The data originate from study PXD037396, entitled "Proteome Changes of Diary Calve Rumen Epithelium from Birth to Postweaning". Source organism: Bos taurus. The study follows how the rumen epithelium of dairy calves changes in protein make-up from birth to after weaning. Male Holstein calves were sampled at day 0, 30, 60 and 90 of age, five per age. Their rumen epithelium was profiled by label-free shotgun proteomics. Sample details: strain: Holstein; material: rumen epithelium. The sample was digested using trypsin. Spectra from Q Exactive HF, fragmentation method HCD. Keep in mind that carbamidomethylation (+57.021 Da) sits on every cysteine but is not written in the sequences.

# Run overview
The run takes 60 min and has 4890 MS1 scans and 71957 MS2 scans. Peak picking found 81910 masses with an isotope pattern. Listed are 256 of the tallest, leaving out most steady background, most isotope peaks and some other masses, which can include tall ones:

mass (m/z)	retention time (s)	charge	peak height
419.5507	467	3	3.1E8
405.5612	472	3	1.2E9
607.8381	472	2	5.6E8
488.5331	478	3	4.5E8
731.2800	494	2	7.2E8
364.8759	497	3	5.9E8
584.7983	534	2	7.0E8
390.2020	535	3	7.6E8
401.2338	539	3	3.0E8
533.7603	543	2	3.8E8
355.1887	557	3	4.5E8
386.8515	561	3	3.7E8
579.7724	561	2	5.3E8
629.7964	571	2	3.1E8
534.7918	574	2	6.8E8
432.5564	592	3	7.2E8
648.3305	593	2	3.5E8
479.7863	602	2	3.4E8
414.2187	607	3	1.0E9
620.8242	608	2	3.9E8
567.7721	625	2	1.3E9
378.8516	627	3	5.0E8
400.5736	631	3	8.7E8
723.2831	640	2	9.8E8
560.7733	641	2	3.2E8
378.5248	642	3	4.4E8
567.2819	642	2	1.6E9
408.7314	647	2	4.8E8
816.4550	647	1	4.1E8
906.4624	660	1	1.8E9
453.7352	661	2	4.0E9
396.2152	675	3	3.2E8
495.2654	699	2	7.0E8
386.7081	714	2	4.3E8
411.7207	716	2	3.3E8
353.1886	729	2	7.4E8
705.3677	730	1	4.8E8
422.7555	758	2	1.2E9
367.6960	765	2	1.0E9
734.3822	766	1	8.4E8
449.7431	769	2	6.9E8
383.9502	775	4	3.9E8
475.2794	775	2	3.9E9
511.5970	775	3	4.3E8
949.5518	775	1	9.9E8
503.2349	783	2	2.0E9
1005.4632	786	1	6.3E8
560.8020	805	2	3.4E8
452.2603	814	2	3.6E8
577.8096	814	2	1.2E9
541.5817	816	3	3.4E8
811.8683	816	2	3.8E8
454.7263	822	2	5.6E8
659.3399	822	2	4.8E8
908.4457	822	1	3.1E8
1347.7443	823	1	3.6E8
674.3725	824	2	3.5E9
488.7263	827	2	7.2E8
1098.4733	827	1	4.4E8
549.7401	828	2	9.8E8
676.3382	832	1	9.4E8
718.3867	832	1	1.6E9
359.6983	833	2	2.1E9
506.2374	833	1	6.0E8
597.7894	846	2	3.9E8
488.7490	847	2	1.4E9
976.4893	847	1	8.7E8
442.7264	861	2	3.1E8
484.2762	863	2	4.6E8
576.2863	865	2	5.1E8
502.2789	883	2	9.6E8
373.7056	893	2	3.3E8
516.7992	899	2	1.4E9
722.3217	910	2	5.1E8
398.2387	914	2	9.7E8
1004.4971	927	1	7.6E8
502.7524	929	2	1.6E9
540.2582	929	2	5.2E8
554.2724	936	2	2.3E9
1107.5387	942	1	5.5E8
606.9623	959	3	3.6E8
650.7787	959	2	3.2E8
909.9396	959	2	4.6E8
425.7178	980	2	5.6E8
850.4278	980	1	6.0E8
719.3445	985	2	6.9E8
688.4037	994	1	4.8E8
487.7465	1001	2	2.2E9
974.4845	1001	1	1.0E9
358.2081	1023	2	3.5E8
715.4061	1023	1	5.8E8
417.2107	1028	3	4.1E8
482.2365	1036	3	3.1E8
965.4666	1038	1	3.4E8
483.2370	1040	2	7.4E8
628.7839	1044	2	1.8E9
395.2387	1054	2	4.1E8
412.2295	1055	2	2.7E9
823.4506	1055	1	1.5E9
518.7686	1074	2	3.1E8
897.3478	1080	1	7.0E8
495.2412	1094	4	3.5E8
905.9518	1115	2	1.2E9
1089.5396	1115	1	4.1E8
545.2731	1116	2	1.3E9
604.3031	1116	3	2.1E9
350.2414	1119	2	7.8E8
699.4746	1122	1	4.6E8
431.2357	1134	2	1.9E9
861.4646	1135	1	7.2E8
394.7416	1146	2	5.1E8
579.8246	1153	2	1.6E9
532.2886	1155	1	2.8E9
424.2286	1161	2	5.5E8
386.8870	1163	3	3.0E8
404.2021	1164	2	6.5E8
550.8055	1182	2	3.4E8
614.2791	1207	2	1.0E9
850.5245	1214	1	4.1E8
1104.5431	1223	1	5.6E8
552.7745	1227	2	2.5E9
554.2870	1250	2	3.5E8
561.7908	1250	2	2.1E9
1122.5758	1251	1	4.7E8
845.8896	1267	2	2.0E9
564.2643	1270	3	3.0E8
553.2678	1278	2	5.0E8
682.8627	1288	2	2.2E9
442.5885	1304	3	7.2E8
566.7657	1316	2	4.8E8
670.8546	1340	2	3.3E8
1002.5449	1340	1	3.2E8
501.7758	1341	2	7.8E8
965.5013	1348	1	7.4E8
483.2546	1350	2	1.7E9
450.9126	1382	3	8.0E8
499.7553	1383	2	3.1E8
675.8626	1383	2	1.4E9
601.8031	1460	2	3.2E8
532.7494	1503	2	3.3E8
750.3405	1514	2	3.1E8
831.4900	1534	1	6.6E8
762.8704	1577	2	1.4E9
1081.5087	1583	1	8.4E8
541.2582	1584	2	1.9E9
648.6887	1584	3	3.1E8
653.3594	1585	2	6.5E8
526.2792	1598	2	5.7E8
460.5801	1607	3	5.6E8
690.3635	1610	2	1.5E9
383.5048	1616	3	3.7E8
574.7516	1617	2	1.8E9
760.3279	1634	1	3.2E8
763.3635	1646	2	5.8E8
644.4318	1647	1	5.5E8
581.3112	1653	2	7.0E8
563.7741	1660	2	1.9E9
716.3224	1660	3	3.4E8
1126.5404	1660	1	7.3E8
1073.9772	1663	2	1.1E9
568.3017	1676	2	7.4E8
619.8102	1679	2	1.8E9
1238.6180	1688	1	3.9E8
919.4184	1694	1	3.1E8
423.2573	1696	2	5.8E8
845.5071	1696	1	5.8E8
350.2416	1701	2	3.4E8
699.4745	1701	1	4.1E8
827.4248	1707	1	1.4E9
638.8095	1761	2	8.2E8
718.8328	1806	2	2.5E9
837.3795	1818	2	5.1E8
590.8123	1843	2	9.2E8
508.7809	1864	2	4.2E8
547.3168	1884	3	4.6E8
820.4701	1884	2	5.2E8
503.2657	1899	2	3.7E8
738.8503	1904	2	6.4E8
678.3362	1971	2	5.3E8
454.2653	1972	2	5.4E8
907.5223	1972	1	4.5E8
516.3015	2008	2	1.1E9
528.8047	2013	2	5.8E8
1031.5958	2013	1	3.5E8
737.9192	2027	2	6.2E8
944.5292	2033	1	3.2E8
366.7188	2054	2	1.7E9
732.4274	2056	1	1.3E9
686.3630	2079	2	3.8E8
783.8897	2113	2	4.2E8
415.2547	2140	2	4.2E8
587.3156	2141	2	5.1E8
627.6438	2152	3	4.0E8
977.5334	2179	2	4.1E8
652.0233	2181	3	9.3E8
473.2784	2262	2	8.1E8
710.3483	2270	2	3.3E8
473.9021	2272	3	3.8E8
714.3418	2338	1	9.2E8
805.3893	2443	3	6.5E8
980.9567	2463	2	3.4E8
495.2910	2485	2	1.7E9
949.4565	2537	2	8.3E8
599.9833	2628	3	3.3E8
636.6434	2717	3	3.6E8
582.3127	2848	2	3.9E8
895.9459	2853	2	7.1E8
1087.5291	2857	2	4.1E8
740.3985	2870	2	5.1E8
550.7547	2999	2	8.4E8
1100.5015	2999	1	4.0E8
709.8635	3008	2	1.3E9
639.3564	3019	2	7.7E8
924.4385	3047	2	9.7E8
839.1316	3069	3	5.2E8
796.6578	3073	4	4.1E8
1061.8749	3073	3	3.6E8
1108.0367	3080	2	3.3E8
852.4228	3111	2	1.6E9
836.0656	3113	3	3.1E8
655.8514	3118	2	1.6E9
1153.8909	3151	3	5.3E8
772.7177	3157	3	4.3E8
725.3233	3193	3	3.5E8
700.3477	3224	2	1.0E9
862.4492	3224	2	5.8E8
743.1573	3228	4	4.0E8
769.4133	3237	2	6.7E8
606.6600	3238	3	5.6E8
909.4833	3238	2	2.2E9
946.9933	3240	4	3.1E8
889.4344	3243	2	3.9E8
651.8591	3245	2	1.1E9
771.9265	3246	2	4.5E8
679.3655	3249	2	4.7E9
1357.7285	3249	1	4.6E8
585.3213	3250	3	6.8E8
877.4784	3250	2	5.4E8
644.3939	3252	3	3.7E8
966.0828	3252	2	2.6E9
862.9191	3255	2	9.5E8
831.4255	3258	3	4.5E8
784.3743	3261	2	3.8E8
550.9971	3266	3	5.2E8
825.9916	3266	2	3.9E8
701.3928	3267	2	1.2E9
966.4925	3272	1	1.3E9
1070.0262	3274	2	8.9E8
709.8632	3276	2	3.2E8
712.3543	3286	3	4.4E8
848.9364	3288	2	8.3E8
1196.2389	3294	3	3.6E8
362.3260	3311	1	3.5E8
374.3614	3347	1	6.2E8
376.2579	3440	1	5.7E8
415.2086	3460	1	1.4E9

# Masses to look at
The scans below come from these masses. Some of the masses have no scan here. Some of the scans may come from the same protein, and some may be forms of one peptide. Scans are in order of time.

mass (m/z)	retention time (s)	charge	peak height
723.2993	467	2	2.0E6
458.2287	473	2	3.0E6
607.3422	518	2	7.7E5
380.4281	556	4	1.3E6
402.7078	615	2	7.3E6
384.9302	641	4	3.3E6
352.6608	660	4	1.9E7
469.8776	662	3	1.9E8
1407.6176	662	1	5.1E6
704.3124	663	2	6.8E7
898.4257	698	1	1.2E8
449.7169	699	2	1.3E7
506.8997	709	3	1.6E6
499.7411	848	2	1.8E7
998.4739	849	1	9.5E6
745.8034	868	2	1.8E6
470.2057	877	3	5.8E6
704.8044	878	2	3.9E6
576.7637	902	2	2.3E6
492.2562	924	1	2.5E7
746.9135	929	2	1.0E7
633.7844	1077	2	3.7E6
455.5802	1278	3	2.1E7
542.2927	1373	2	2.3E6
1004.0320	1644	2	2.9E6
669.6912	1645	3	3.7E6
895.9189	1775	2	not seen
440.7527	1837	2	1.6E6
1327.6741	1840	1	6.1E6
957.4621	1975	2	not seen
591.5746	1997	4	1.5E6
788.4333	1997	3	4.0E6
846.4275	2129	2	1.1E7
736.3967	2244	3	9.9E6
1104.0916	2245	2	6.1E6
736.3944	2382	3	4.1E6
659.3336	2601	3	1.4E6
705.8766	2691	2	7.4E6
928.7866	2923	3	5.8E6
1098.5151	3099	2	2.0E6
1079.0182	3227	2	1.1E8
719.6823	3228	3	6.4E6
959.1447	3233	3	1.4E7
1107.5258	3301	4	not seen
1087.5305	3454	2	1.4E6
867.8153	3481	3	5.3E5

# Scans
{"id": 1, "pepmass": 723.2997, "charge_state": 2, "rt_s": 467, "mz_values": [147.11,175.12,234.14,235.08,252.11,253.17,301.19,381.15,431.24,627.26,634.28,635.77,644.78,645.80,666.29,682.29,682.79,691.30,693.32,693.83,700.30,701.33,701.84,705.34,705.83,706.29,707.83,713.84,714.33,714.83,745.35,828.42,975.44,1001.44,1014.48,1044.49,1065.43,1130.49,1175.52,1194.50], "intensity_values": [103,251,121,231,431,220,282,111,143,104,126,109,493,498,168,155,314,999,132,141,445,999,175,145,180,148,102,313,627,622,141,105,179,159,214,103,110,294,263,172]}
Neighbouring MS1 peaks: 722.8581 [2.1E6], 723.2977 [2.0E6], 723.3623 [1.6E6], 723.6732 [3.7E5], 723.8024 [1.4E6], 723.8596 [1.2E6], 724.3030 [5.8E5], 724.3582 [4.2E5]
Peak assignments:
mz,ion
147.11,y1
234.14,y2
235.08,b2-NH3
252.11,b2
381.15,b3
634.28,y10-CH4SO++
666.29,y10++
691.30,prec-CH4SO++
1130.49,y9-CH4SO
1194.50,y9
Putative IDs: {"NHEEEM[+15.9949]KEFSK, carrying a sodium ion in place of a proton (+21.982 Da) at an undetermined site": "possible"}
From: a variant or close relative of KRT15 protein (KRT15, Q17QL7), if the peptide is right

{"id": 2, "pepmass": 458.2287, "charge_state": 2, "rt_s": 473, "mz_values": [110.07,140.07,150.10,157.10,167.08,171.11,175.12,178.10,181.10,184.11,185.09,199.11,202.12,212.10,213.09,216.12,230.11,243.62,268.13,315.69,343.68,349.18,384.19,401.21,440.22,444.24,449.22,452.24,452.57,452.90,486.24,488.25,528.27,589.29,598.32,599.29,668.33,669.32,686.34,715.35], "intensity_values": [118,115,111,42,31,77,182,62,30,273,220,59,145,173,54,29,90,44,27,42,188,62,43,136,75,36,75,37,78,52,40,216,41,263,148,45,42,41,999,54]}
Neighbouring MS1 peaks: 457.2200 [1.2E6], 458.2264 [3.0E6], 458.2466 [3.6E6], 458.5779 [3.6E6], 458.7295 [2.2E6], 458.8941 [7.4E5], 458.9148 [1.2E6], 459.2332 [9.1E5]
Peak assignments:
mz,ion
157.10,int SP-CO
167.08,int SP-H2O
171.11,int TP-CO
175.12,y1
181.10,int TP-H2O
185.09,int SP
199.11,int TP
202.12,a2
212.10,b2-H2O
213.09,b2-NH3
230.11,b2
343.68,y6++
384.19,y3-NH3
401.21,y3
449.22,prec-H2O++
488.25,y4
589.29,y5
668.33,y6-H2O
669.32,y6-NH3
686.34,y6
Putative IDs: {"QTPTSPER": "confident"}
From: a variant or close relative of KRT15 protein (KRT15, Q17QL7)

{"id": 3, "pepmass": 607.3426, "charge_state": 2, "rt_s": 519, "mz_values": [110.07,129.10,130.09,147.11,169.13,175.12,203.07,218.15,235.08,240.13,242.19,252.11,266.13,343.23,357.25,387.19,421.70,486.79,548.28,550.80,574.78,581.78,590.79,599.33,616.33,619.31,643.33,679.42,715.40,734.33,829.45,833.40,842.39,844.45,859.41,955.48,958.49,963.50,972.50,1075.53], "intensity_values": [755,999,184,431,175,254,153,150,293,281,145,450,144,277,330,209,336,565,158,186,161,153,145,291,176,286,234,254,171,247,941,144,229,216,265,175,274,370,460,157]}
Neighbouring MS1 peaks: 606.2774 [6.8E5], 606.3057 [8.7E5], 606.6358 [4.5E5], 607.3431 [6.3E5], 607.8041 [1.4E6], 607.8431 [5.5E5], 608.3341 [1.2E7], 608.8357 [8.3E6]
Peak assignments:
mz,ion
129.10,y1-H2O
130.09,y1-NH3
147.11,y1
242.19,b2
343.23,y3
550.80,y10++
715.40,y7
844.45,y8
955.48,y9-NH3
972.50,y9
Putative IDs: {"LKQEATAEPVK": "confident"}
From: Double-stranded RNA-specific adenosine deaminase (ADAR, A0AAA9S255)

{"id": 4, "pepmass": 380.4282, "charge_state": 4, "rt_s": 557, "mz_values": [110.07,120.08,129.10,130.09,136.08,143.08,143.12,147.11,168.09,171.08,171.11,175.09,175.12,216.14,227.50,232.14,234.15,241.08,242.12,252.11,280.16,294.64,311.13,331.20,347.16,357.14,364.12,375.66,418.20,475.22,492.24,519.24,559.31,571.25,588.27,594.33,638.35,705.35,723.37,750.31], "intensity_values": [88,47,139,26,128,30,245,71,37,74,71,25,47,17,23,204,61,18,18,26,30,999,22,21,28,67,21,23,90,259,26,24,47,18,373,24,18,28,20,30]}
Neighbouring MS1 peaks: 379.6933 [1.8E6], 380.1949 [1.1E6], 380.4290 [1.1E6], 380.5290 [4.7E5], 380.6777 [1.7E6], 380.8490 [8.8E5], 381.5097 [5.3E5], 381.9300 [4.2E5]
Peak assignments:
mz,ion
110.07,H immonium
120.08,F immonium
129.10,y1-H2O
130.09,y1-NH3
147.11,y1
216.14,y2-H2O
234.15,y2
311.13,b5++
375.66,b6++
638.35,y5
750.31,b6
Putative IDs: {"KN[-17.0265]HEEEMKEFSK": "unlikely"}
From: a variant or close relative of KRT15 protein (KRT15, Q17QL7), if the peptide is right

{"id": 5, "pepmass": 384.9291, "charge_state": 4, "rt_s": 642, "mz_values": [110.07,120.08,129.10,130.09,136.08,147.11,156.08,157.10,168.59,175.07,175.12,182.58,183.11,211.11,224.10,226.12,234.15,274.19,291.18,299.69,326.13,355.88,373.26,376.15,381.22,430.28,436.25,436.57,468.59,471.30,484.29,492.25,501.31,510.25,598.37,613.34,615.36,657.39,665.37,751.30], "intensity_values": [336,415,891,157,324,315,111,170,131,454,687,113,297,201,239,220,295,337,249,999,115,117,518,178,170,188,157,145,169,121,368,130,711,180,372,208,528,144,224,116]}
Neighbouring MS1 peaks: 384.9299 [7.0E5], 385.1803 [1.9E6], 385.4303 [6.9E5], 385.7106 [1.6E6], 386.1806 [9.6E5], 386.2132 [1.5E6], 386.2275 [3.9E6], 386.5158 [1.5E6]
Peak assignments:
mz,ion
110.07,H immonium
120.08,F immonium
129.10,y1-H2O
130.09,y1-NH3
147.11,y1
182.58,b3-NH3++
226.12,b2-H2O
234.15,y2
376.15,b6-NH3++
381.22,y3
492.25,y4-H2O
510.25,y4
751.30,b6-NH3
Putative IDs: {"KN[+0.9840]HEEEMKEFSK": "possible"}
From: a variant or close relative of KRT15 protein (KRT15, Q17QL7), if the peptide is right

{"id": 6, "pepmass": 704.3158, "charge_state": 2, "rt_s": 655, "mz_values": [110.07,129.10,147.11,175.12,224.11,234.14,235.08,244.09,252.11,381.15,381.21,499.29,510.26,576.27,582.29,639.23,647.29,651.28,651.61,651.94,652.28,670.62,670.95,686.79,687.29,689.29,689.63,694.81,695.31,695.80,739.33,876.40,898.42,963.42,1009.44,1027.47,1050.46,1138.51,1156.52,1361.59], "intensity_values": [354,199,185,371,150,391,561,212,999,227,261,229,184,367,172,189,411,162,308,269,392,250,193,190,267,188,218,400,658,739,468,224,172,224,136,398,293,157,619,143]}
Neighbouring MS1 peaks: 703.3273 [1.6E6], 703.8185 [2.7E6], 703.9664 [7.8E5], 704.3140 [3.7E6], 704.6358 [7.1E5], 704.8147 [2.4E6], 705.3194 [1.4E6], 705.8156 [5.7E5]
Peak assignments:
mz,ion
110.07,H immonium
129.10,y1-H2O
147.11,y1
224.11,a2
234.14,y2
235.08,b2-NH3
252.11,b2
381.15,b3
381.21,y3
510.26,y4
639.23,b5
647.29,y10++
695.31,prec-H2O++
695.80,prec-NH3++
898.42,y7
1027.47,y8
1138.51,y9-H2O
1156.52,y9
Putative IDs: {"NHEEEMKEFSK": "confident"}
From: a variant or close relative of KRT15 protein (KRT15, Q17QL7)

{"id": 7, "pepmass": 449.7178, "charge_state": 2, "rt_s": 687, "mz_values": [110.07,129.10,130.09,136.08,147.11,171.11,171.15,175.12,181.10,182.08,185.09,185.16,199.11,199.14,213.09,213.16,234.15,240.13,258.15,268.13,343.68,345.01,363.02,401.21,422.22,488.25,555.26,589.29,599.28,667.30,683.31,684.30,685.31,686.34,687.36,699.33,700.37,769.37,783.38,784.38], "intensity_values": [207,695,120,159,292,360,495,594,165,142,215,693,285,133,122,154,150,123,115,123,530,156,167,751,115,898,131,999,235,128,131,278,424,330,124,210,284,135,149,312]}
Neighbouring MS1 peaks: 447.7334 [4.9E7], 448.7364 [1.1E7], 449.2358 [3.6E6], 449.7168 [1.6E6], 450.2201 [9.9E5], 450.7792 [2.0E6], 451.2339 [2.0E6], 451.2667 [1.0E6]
Relative to scan 2, this peptide measures about 17.02 Da lighter. Shared peaks include that scan's y1, y3, y4, y5 and y6++. Moved by the same mass: scan 2's b2 to 213.09.
Peak assignments:
mz,ion
175.12,y1
185.09,a2
213.09,b2
343.68,y6++
401.21,y3
488.25,y4
589.29,y5
Putative IDs: {"[-17.0265]-QTPTSPER": "confident"}
From: a variant or close relative of KRT15 protein (KRT15, Q17QL7)

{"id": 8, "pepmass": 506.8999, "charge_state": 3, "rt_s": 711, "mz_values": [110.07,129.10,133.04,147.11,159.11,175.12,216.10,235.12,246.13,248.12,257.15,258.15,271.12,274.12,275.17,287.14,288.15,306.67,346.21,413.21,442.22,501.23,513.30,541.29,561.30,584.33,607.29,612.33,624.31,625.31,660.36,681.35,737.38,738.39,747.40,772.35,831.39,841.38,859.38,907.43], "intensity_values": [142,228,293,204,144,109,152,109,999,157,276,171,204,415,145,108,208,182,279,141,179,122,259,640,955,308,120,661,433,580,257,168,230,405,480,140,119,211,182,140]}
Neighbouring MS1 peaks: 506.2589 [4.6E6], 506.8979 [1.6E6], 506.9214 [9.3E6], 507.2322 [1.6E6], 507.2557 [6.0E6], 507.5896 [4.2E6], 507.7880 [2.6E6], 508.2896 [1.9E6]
Peak assignments:
mz,ion
129.10,y1-H2O
133.04,C(cam) immonium
147.11,y1
501.23,prec-NH3+++
681.35,y6
841.38,y7
Putative IDs: {"TSRM[+15.9949]WCTQSFAK": "unlikely", "KN[-17.0265]HEEEMKEFSK": "unlikely"}

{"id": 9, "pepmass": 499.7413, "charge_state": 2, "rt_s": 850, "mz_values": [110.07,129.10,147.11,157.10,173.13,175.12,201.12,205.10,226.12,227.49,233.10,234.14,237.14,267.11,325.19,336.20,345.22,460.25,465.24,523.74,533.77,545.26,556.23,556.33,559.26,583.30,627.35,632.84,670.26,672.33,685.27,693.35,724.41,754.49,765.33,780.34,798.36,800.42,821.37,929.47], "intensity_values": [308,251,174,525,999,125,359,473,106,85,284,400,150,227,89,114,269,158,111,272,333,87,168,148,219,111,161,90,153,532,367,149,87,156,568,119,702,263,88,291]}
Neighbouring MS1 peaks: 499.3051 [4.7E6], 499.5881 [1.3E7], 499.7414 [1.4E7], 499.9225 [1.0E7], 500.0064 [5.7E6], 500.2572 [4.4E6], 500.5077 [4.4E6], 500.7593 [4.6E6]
Peak assignments:
mz,ion
129.10,y1-H2O
147.11,y1
173.13,a2
201.12,b2
234.14,y2
556.23,y5
685.27,y6
765.33,b7
780.34,y7-H2O
798.36,y7
Putative IDs: {"SLLEGQDSK plus a sodium ion in place of a proton (+21.982 Da), site not determined": "probable"}
From: a variant or close relative of KRT15 protein (KRT15, Q17QL7)

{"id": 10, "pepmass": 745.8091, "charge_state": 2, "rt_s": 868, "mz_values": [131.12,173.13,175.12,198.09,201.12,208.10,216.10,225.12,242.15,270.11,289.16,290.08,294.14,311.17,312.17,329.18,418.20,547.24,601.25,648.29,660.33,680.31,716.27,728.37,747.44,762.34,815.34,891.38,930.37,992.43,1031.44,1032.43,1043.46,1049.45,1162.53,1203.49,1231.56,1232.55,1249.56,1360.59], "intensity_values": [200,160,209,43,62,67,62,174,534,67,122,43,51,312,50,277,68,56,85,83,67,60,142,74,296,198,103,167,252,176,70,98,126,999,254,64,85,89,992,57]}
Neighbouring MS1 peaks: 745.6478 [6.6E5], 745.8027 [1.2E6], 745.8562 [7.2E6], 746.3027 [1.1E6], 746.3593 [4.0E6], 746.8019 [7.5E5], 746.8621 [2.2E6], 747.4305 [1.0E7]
Peak assignments:
mz,ion
175.12,y1
270.11,b3-H2O
601.25,y4
716.27,y5
815.34,y6
930.37,y7
1043.46,y8
1203.49,y9
Putative IDs: {"GTECLDVDECHR": "probable"}
From: Latent-transforming growth factor beta-binding protein 4 (LTBP4, A0AAA9T4E5)

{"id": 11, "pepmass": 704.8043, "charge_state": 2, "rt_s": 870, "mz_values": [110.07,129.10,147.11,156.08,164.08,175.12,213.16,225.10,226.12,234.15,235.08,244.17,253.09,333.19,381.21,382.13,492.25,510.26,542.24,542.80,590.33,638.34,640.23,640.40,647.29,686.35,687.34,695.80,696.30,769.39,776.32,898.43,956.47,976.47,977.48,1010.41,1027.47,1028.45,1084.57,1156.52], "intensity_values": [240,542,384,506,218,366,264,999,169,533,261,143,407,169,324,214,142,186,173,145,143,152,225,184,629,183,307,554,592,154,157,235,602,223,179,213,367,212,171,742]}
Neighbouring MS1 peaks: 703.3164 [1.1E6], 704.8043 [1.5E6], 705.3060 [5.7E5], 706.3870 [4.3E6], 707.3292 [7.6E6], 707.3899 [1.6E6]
Compared with scan 6, this peptide measures about 0.98 Da heavier. Recurring here: that scan's y1, y2, y3, y4, y7, y8, y9 and y10++. Moved by the same mass: that scan's b2 to 253.09, b3 to 382.13.
Peak assignments:
mz,ion
110.07,H immonium
129.10,y1-H2O
147.11,y1
225.10,a2
234.15,y2
235.08,b2-H2O
253.09,b2
381.21,y3
382.13,b3
492.25,y4-H2O
510.26,y4
638.34,y5
640.23,b5
647.29,y10++
695.80,prec-H2O++
696.30,prec-NH3++
769.39,y6
898.43,y7
1027.47,y8
1156.52,y9
Putative IDs: {"N[+0.9840]HEEEMKEFSK": "confident"}
From: a variant or close relative of KRT15 protein (KRT15, Q17QL7)

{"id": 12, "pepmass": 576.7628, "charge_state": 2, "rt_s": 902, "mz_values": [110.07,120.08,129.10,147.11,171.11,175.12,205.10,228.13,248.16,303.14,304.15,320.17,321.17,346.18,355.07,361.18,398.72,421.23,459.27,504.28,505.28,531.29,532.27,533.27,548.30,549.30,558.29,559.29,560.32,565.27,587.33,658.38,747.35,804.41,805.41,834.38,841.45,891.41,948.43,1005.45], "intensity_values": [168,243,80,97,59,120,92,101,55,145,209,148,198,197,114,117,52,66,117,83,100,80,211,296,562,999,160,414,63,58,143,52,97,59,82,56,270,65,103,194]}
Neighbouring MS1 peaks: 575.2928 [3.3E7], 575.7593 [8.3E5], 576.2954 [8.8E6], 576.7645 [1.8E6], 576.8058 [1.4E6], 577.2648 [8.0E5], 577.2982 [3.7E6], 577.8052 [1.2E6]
Peak assignments:
mz,ion
120.08,F immonium
175.12,y1
205.10,b2
228.13,int LGG
346.18,y4
459.27,y5
747.35,y7
834.38,y8
891.41,y9
948.43,y10
1005.45,y11
Putative IDs: {"FGGGSCQLGGGR": "confident"}
From: a variant or close relative of KRT15 protein (KRT15, Q17QL7)

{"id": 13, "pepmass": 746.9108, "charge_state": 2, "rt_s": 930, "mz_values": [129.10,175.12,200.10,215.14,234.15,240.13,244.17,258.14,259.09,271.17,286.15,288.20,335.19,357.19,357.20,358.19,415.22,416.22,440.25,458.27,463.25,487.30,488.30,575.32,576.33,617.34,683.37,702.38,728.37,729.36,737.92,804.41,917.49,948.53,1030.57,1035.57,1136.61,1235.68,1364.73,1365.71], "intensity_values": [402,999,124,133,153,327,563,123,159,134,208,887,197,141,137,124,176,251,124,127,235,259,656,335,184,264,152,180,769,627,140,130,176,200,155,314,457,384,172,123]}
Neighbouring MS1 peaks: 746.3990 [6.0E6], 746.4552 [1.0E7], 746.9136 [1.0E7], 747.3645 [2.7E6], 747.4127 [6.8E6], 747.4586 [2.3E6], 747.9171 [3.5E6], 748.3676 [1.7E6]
Peak assignments:
mz,ion
129.10,y1-H2O
234.15,y2
240.13,b2-H2O
258.14,b2
335.19,y3
358.19,b7-H2O++
440.25,b4-H2O
458.27,b4
463.25,y4
576.33,y5
737.92,prec-H2O++
804.41,b8
917.49,b9
948.53,y9
1030.57,b10
1035.57,y10
1136.61,y11
1235.68,y12
1364.73,y13
Putative IDs: {"KEVTSSTALIQTSK": "confident"}
From: a variant or close relative of KRT15 protein (KRT15, Q17QL7)

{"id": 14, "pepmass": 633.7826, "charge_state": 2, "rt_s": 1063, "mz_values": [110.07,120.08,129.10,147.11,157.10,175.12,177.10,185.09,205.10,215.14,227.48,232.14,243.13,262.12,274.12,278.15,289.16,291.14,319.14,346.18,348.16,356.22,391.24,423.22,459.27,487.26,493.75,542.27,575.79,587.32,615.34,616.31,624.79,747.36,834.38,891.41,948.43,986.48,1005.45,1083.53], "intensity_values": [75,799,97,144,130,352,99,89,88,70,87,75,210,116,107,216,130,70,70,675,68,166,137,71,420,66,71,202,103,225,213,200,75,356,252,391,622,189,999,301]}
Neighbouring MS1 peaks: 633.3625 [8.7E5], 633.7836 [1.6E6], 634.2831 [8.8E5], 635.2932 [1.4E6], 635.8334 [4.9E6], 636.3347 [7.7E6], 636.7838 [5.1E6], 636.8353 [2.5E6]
Relative to scan 12, the neutral mass is about 114.04 Da heavier. Shared peaks include scan 12's y1, y4, y5, y7, y8, y9, y10 and y11. Shifted by that mass: that scan's b2 to 319.14 (b4 here).
Peak assignments:
mz,ion
120.08,F immonium
175.12,y1
177.10,int GF-CO
205.10,int GF
232.14,y2
262.12,b3
289.16,y3
291.14,a4
319.14,b4
346.18,y4
459.27,y5
587.32,y6
624.79,prec-H2O++
747.36,y7
834.38,y8
891.41,y9
948.43,y10
1005.45,y11
Putative IDs: {"GGFGGGSCQLGGGR": "confident"}
From: a variant or close relative of KRT15 protein (KRT15, Q17QL7)

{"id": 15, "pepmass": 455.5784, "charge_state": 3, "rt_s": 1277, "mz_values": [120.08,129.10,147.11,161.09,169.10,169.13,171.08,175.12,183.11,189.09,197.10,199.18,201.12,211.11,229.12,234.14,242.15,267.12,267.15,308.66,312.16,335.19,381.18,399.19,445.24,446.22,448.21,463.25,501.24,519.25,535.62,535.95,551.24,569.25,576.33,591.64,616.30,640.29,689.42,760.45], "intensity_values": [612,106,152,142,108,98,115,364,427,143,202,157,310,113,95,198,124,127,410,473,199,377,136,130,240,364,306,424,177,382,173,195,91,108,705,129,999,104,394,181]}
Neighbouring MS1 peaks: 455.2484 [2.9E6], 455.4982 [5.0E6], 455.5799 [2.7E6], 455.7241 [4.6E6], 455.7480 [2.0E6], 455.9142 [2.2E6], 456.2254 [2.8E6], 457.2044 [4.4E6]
Relative to scan 13, this peptide measures about 128.09 Da lighter. The peaks in common include that scan's y2, y3, y4 and y5.
Peak assignments:
mz,ion
129.10,y1-H2O
147.11,y1
201.12,a2
211.11,b2-H2O
229.12,b2
234.14,y2
312.16,b3-H2O
335.19,y3
399.19,b4-H2O
445.24,y4-H2O
446.22,y4-NH3
463.25,y4
576.33,y5
689.42,y6
760.45,y7
Putative IDs: {"EVTSSTALIQTSK": "confident"}
From: a variant or close relative of KRT15 protein (KRT15, Q17QL7)

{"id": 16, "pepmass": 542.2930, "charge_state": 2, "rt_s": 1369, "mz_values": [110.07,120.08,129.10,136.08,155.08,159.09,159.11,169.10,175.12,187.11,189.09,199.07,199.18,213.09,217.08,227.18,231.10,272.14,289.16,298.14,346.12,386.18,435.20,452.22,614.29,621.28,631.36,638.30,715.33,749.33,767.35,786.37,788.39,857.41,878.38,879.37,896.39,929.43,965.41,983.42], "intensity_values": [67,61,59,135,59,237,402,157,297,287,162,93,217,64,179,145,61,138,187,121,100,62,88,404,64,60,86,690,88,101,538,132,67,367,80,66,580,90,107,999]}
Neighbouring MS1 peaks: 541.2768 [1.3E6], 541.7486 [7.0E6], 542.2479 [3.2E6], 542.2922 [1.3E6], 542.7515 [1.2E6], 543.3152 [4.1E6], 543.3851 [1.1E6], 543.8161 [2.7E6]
Peak assignments:
mz,ion
175.12,y1
199.18,a2
227.18,b2
272.14,y2-NH3
289.16,y2
386.18,y3
614.29,y5
715.33,y6
786.37,y7
857.41,y8
Putative IDs: {"ILAATIDN[-17.0265]NR": "possible", "ILAATIDNN[-17.0265]R": "unlikely"}
From: a variant or close relative of KRT15 protein (KRT15, Q17QL7), if the peptide is right

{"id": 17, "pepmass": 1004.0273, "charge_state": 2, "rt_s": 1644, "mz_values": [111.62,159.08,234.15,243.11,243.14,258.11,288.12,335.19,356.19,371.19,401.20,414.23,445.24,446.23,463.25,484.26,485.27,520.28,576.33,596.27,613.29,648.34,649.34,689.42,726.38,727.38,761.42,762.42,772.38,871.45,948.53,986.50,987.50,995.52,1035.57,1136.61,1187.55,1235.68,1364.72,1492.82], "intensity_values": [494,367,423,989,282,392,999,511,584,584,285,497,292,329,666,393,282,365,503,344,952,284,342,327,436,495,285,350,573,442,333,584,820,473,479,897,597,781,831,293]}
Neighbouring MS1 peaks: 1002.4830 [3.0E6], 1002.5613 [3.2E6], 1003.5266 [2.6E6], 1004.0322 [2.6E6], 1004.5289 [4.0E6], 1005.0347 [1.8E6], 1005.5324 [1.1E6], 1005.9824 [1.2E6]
Compared with scan 13, this peptide measures about 514.23 Da heavier. Recurring here: scan 13's y3, y4, y5, y9, y10, y11, y12 and y13. Moved by the same mass: that scan's b2 to 772.38 (b7 here).
Peak assignments:
mz,ion
159.08,b2
234.15,y2
243.14,int NK
288.12,b3
335.19,y3
401.20,b4
445.24,y4-H2O
446.23,y4-NH3
463.25,y4
485.27,int ELNK
576.33,y5
689.42,y6
772.38,b7
871.45,b8
948.53,y9
995.52,prec-NH3++
1035.57,y10
1136.61,y11
1235.68,y12
1364.72,y13
1492.82,y14
Putative IDs: {"SAELNKEVTSSTALIQTSK": "confident"}
From: a variant or close relative of KRT15 protein (KRT15, Q17QL7)

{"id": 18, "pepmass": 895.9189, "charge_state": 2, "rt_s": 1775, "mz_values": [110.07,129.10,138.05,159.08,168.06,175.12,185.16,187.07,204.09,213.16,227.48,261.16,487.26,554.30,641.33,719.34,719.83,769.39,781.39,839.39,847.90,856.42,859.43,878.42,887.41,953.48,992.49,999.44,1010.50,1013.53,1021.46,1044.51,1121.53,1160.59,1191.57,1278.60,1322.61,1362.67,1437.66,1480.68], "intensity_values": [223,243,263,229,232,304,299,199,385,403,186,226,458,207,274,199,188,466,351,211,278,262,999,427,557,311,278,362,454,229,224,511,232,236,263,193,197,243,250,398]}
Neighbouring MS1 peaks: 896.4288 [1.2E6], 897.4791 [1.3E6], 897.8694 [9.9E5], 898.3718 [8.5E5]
Peak assignments:
mz,ion
110.07,H immonium
129.10,y1-H2O
159.08,a2
187.07,b2
261.16,y2
887.41,prec-NH3++
1013.53,y9
1160.59,y10
Putative IDs: {"DAEEWFHSKSAELNK": "probable"}
From: a variant or close relative of KRT15 protein (KRT15, Q17QL7)
Probable co-eluting peptide: VLVDSSFGQPTTQGEAR/2 at m/z 896.45, with y1 175.12, b2 213.16, y8 859.43, y10 1044.51, y11 1191.57, y12 1278.60

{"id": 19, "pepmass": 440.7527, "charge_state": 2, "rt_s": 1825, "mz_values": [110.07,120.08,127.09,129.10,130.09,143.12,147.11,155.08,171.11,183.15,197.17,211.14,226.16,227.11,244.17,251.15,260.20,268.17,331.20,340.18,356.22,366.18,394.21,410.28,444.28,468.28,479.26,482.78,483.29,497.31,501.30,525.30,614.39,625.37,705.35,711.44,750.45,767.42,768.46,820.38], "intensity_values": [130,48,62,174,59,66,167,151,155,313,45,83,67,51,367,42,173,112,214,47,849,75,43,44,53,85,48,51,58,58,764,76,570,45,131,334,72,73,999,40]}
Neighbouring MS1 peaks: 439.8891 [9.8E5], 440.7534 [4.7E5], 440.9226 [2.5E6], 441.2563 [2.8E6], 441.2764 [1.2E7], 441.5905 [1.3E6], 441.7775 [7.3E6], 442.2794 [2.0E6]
Peak assignments: -
Putative IDs: no confident match

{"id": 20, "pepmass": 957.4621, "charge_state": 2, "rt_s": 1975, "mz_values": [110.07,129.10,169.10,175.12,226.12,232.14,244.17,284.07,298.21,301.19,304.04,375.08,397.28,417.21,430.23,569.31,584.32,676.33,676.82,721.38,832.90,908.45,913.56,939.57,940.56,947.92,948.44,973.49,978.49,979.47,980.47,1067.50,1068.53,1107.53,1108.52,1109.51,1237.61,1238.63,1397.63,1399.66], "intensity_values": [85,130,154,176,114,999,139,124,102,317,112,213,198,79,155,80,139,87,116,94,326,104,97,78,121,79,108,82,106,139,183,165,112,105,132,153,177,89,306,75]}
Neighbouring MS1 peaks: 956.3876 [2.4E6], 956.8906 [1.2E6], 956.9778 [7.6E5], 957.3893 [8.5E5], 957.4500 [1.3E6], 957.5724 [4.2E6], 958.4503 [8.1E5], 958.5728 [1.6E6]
Peak assignments:
mz,ion
110.07,H immonium
175.12,y1
417.21,b4
584.32,y6
721.38,y7
832.90,y16++
948.44,prec-NH3++
980.47,y9
1067.50,y10
1237.61,y12
1397.63,y13
Putative IDs: {"FTPAVCGLSCVHGPTGPR via the M+1 peak": "confident"}
From: Latent-transforming growth factor beta-binding protein 4 (LTBP4, A0AAA9T4E5)

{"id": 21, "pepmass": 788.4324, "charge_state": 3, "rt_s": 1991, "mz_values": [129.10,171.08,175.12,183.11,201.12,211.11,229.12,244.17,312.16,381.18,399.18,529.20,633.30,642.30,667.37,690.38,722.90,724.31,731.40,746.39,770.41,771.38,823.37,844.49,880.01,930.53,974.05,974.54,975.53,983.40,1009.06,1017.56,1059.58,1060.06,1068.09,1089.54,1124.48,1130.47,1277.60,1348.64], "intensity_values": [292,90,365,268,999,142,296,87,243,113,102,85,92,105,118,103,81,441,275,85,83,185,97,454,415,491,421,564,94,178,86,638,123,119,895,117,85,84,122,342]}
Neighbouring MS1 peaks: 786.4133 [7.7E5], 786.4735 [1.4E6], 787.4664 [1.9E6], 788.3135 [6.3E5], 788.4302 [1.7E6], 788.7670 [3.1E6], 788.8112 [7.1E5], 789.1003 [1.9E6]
Peak assignments:
mz,ion
175.12,y1
201.12,a2
211.11,b2-H2O
229.12,b2
312.16,b3-H2O
399.18,b4-H2O
667.37,y11++
722.90,y12-NH3++
731.40,y12++
771.38,b8-H2O
844.49,y14++
880.01,y15++
930.53,y16++
974.05,y17++
974.54,y17++ M+1
1017.56,y8
1059.58,y19-NH3++
1068.09,y19++
Putative IDs: {"EVTSSTALIQTSKTEITELRR": "probable"}
From: a variant or close relative of KRT15 protein (KRT15, Q17QL7)

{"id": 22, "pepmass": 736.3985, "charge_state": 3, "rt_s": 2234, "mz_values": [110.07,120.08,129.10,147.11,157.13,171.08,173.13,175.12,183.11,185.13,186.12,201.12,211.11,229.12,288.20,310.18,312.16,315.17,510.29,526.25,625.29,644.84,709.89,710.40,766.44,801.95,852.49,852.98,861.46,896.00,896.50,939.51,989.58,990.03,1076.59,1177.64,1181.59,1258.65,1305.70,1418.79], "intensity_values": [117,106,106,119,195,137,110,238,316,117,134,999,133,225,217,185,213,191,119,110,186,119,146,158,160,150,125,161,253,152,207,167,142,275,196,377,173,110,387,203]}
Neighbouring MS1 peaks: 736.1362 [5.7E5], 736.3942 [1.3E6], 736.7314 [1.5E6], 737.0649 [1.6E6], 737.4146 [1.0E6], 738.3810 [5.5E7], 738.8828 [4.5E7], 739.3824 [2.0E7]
Against scan 21, this peptide measures about 156.10 Da lighter. The peaks in common include scan 21's b2 and y1. Shifted by that mass, divided by the ion's charge: scan 21's y8 to 861.46 (y7 here), y14++ to 766.44 (y13++ here), y15++ to 801.95 (y14++ here), y16++ to 852.49 (y15++ here), y17++ to 896.00 (y16++ here).
Peak assignments:
mz,ion
157.13,int AL-CO
175.12,y1
185.13,int AL
201.12,a2
211.11,b2-H2O
229.12,b2
288.20,y2
312.16,b3-H2O
644.84,y11-NH3++
709.89,y12++
710.40,y12++ M+1
766.44,y13++
801.95,y14++
852.49,y15++
861.46,y7
896.00,y16++
896.50,y16++ M+1
939.51,y17++
989.58,y8
990.03,y18++
1076.59,y9
1177.64,y10
1305.70,y11
1418.79,y12
Putative IDs: {"EVTSSTALIQTSKTEITELR": "confident"}
From: a variant or close relative of KRT15 protein (KRT15, Q17QL7)

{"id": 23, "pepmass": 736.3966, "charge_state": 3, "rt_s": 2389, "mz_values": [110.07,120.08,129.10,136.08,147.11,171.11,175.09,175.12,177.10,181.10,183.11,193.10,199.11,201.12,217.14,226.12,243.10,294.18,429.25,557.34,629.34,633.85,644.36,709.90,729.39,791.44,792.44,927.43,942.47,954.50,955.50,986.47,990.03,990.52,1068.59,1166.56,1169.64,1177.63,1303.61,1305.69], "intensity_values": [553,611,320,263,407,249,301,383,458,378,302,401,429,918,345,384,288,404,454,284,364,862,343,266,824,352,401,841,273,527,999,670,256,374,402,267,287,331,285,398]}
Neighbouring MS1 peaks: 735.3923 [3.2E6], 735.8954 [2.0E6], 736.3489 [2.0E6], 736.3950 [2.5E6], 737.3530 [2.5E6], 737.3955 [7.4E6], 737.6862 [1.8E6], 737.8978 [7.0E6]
Same precursor as scan 22, but 3 min later. The peaks in common include scan 22's y1, y10, y11, y12++ and y18++.
Peak assignments:
mz,ion
175.12,y1
201.12,a2
709.90,y12++
990.03,y18++
1177.63,y10
1305.69,y11
Putative IDs: {"EVTSSTALIQTSKTEITELR": "probable"}
From: a variant or close relative of KRT15 protein (KRT15, Q17QL7)

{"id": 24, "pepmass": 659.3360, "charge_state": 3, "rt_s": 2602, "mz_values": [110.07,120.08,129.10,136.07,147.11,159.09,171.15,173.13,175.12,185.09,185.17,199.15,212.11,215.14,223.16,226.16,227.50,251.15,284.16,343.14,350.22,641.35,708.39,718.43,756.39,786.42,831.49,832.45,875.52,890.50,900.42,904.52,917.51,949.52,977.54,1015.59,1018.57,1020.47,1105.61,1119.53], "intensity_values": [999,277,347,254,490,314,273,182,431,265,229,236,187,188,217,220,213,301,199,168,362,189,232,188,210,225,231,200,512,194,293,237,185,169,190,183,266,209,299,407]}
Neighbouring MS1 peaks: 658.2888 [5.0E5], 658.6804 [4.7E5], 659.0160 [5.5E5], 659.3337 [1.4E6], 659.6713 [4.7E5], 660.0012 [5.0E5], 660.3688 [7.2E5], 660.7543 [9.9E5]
Peak assignments:
mz,ion
110.07,H immonium
120.08,F immonium
129.10,y1-H2O
147.11,y1
890.50,y9
900.42,b7
977.54,y10
Putative IDs: {"ICDHLFNVSSSSALNLAK": "possible"}
From: Double-stranded RNA-specific adenosine deaminase (ADAR, A0AAA9S255), if the peptide is right

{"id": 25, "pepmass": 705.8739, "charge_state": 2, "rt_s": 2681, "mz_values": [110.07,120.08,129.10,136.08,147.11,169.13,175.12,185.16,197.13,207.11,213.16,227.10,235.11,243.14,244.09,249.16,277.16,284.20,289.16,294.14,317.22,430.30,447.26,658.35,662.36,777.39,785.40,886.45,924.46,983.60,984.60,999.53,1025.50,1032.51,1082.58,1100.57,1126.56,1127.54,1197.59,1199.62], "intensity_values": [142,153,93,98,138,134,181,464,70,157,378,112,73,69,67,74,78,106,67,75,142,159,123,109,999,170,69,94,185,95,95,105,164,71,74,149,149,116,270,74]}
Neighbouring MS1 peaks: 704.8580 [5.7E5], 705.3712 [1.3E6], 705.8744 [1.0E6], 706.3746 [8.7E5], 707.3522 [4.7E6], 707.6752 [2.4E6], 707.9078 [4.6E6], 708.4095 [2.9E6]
Peak assignments:
mz,ion
110.07,H immonium
129.10,y1-H2O
147.11,y1
294.14,b3-NH3
785.40,y6
999.53,y8
1082.58,y9-H2O
1100.57,y9
Putative IDs: {"NPVTTLLECVHK": "probable"}
From: Double-stranded RNA-specific adenosine deaminase (ADAR, A0AAA9S255)
Probable co-eluting peptide: VLATTFDPYLGGR/2 at m/z 705.37, with y1 175.12, b2 213.16, y3 289.16, y6 662.36, y7 777.39, y8 924.46, y9 1025.50, y10 1126.56, y11 1197.59

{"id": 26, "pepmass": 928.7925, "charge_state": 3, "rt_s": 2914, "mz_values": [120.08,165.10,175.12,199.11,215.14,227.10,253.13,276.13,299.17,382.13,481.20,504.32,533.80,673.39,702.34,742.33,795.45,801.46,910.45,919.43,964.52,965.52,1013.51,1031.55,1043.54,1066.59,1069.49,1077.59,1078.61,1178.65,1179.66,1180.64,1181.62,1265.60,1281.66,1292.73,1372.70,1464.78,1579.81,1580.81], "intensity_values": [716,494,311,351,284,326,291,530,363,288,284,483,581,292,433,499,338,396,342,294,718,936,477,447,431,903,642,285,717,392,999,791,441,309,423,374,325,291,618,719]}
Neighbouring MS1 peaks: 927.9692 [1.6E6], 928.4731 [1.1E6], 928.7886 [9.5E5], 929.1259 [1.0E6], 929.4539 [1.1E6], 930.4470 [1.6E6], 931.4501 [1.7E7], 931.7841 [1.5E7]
Peak assignments: -
Putative IDs: no reliable match

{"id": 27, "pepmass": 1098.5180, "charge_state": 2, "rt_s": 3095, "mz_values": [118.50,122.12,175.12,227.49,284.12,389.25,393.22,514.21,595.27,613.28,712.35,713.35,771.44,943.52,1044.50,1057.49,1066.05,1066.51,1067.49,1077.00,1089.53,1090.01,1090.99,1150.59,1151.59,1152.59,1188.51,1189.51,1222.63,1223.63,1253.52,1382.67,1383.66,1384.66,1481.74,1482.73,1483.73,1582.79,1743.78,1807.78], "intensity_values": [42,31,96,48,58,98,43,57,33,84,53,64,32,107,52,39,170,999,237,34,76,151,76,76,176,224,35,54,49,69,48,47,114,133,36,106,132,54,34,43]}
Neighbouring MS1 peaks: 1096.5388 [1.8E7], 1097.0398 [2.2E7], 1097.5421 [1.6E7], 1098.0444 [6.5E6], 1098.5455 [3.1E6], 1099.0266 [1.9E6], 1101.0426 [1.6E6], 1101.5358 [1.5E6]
Peak assignments: -
Putative IDs: unassigned

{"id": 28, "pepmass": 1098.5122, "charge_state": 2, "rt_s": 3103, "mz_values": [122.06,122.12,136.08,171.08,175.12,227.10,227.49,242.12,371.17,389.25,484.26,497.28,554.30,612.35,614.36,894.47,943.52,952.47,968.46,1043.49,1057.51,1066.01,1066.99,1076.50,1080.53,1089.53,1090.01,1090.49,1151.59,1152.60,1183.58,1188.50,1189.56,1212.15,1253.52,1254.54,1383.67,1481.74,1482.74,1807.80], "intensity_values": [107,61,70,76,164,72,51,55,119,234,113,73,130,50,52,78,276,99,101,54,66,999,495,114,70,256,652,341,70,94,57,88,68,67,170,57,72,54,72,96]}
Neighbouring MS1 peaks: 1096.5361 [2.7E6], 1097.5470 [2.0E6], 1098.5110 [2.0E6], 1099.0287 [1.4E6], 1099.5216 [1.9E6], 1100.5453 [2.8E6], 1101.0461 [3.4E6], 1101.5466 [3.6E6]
Peak assignments: -
Putative IDs: none found

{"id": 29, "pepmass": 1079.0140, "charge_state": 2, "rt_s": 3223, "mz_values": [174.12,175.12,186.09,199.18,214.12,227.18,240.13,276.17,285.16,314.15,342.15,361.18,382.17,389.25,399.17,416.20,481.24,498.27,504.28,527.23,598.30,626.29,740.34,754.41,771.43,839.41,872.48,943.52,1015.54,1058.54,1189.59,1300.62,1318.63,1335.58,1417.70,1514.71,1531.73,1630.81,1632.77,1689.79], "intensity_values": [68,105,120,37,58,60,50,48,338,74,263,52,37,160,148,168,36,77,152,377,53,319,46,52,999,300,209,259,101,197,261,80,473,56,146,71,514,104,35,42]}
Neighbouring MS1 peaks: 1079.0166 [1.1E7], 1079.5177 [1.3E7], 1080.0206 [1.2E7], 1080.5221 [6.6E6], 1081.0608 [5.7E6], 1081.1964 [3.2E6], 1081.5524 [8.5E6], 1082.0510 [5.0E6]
Peak assignments:
mz,ion
175.12,y1
186.09,int GQ
214.12,int VN
276.17,y2
285.16,int VGQ
314.15,a3
342.15,b3
389.25,y3
399.17,b4
416.20,int MVGQ
504.28,y4
527.23,b5
598.30,a6
626.29,b6
740.34,b7
754.41,y7-NH3
771.43,y7
839.41,b8
872.48,y8
943.52,y9
1058.54,y10
1189.59,y11
1300.62,y12-H2O
1318.63,y12
1417.70,y13
1514.71,y14-NH3
1531.73,y14
1630.81,y15
Putative IDs: {"[-17.0265]-QMVGQVNVEMDATPGIDLTR": "confident"}
From: a variant or close relative of KRT15 protein (KRT15, Q17QL7)

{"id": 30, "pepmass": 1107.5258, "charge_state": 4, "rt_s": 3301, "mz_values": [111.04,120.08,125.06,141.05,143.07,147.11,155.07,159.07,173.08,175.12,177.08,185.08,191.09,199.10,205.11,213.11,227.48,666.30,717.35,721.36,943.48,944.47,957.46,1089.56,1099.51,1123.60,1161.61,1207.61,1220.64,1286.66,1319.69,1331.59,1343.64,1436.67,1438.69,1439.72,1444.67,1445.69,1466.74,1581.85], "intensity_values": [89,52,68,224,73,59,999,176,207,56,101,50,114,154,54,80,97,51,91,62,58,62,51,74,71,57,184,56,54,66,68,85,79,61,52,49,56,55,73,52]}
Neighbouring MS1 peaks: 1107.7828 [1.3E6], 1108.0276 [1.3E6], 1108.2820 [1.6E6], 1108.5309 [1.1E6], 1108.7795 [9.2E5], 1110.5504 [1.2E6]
Peak assignments:
mz,ion
120.08,F immonium
147.11,y1
666.30,y11++
717.35,y6
721.36,b7
957.46,b24+++
1099.51,y9
1319.69,b12
1331.59,y11
1444.67,y12
1466.74,b13
Putative IDs: {"AAEQAHLWAELVFLYDKYEEYDNAIITMMNHPTDAWK": "probable"}
From: Clathrin heavy chain 1 (CLTC, P49951)

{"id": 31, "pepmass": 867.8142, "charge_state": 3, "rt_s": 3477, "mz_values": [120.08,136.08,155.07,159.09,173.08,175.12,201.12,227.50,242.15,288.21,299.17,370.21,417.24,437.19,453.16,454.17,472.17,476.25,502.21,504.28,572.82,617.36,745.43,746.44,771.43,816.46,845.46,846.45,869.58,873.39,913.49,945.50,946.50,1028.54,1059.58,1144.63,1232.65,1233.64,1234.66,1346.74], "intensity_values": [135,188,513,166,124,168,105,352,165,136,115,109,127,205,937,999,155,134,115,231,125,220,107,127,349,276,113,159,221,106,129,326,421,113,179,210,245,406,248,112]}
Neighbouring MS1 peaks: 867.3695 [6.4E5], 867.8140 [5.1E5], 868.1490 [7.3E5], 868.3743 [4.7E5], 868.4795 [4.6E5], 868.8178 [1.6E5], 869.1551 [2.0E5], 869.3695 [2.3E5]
Peak assignments:
mz,ion
136.08,Y immonium
175.12,y1
288.21,y2
299.17,int IQG
370.21,int QLQ
417.24,y3
476.25,b4
504.28,y4
617.36,y5
745.43,y6
816.46,y7
845.46,b7
945.50,y8
1232.65,y11
Putative IDs: {"YALQLQQIQGLISSIEAQLSELR": "confident"}
From: a variant or close relative of KRT15 protein (KRT15, Q17QL7)

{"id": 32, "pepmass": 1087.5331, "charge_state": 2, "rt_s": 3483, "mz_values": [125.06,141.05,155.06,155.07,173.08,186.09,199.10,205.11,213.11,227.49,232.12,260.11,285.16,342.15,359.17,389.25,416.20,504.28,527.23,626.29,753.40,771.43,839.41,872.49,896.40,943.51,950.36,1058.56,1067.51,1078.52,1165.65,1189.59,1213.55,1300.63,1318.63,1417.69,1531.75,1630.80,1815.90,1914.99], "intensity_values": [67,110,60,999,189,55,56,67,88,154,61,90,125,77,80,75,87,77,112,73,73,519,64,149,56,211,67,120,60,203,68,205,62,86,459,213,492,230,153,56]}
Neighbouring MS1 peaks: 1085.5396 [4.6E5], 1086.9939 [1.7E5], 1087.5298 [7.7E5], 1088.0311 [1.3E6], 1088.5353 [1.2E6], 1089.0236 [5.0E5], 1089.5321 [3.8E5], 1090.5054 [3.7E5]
Against scan 29, this peptide measures about 17.04 Da heavier. Recurring here: that scan's y8, y9, y10, y11, y12, y13, y14 and y15. Moved by the same mass: that scan's b4 to 416.20.
Peak assignments:
mz,ion
186.09,int GQ
232.12,a2
260.11,b2
285.16,int VGQ
342.15,b3-NH3
359.17,b3
389.25,y3
416.20,b4
504.28,y4
527.23,b5-NH3
626.29,b6-NH3
771.43,y7
839.41,b8-NH3
872.49,y8
943.51,y9
1058.56,y10
1078.52,prec-H2O++
1189.59,y11
1213.55,b11-H2O
1300.63,y12-H2O
1318.63,y12
1417.69,y13
1531.75,y14
1630.80,y15
1815.90,y17
1914.99,y18
Putative IDs: {"QMVGQVNVEMDATPGIDLTR": "confident"}
From: a variant or close relative of KRT15 protein (KRT15, Q17QL7)

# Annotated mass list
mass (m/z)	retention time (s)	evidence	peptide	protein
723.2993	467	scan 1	NHEEEM[+15.9949]KEFSK with a sodium ion in place of a proton (+21.982 Da); the site is not settled (only a guess)	a variant or close relative of KRT15, if the peptide is right
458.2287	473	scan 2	QTPTSPER	a variant or close relative of KRT15
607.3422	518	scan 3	LKQEATAEPVK	ADAR
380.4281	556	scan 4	KN[-17.0265]HEEEMKEFSK (only a guess)	a variant or close relative of KRT15, if the peptide is right
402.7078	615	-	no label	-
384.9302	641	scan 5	KN[+0.9840]HEEEMKEFSK (uncertain)	a variant or close relative of KRT15, if the peptide is right
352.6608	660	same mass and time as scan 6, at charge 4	NHEEEMKEFSK	a variant or close relative of KRT15
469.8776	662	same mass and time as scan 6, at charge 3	NHEEEMKEFSK	a variant or close relative of KRT15
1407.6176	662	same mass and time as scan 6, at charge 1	NHEEEMKEFSK	a variant or close relative of KRT15
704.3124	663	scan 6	NHEEEMKEFSK	a variant or close relative of KRT15
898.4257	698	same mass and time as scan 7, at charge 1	[-17.0265]-QTPTSPER	a variant or close relative of KRT15
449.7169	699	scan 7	[-17.0265]-QTPTSPER	a variant or close relative of KRT15
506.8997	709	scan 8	TSRM[+15.9949]WCTQSFAK (only a guess)	-
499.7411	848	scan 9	SLLEGQDSK, carrying a sodium ion in place of a proton (+21.982 Da) at an undetermined site	a variant or close relative of KRT15
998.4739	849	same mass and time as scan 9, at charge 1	SLLEGQDSK and a sodium ion in place of a proton (+21.982 Da), position not fixed by the fragments	a variant or close relative of KRT15
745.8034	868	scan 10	GTECLDVDECHR	LTBP4
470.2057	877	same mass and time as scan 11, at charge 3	N[+0.9840]HEEEMKEFSK	a variant or close relative of KRT15
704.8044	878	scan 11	N[+0.9840]HEEEMKEFSK	a variant or close relative of KRT15
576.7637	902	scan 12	FGGGSCQLGGGR	a variant or close relative of KRT15
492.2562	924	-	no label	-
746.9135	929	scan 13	KEVTSSTALIQTSK	a variant or close relative of KRT15
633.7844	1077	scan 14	GGFGGGSCQLGGGR	a variant or close relative of KRT15
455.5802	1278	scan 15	EVTSSTALIQTSK	a variant or close relative of KRT15
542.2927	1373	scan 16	ILAATIDN[-17.0265]NR (uncertain)	a variant or close relative of KRT15, if the peptide is right
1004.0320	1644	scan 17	SAELNKEVTSSTALIQTSK	a variant or close relative of KRT15
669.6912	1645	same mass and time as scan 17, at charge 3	SAELNKEVTSSTALIQTSK	a variant or close relative of KRT15
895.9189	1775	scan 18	DAEEWFHSKSAELNK	a variant or close relative of KRT15
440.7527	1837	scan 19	no label	-
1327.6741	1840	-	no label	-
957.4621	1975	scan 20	FTPAVCGLSCVHGPTGPR via the M+1 peak	LTBP4
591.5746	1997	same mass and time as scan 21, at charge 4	EVTSSTALIQTSKTEITELRR	a variant or close relative of KRT15
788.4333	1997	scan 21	EVTSSTALIQTSKTEITELRR	a variant or close relative of KRT15
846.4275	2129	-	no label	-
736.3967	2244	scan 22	EVTSSTALIQTSKTEITELR	a variant or close relative of KRT15
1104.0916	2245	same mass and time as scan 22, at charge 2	EVTSSTALIQTSKTEITELR	a variant or close relative of KRT15
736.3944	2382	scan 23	EVTSSTALIQTSKTEITELR	a variant or close relative of KRT15
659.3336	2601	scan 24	ICDHLFNVSSSSALNLAK (uncertain)	ADAR, if the peptide is right
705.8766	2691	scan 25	NPVTTLLECVHK	ADAR
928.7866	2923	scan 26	no label	-
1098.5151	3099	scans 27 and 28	no label	-
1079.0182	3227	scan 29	[-17.0265]-QMVGQVNVEMDATPGIDLTR	a variant or close relative of KRT15
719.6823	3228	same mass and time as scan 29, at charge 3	[-17.0265]-QMVGQVNVEMDATPGIDLTR	a variant or close relative of KRT15
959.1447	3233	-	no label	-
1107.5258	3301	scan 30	AAEQAHLWAELVFLYDKYEEYDNAIITMMNHPTDAWK	CLTC
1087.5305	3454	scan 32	QMVGQVNVEMDATPGIDLTR	a variant or close relative of KRT15
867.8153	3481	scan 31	YALQLQQIQGLISSIEAQLSELR	a variant or close relative of KRT15

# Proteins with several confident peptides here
- Scans 2, 6, 7, 9, 11, 12, 13, 14, 15, 17, 18, 21, 22, 23, 29, 31 and 32: 13 peptides of KRT15 protein (KRT15, Q17QL7) or of its close relatives. Scans 1, 4, 5 and 16 may belong here too.
- Scans 3 and 25: 2 peptides of Double-stranded RNA-specific adenosine deaminase (ADAR, A0AAA9S255). These scans cover residues 446-456 and 639-650 of its 1251 residues. Scan 24 may belong here too.
- Scans 10 and 20: 2 peptides of Latent-transforming growth factor beta-binding protein 4 (LTBP4, A0AAA9T4E5). These scans cover residues 36-53 and 553-564 of its 1551 residues.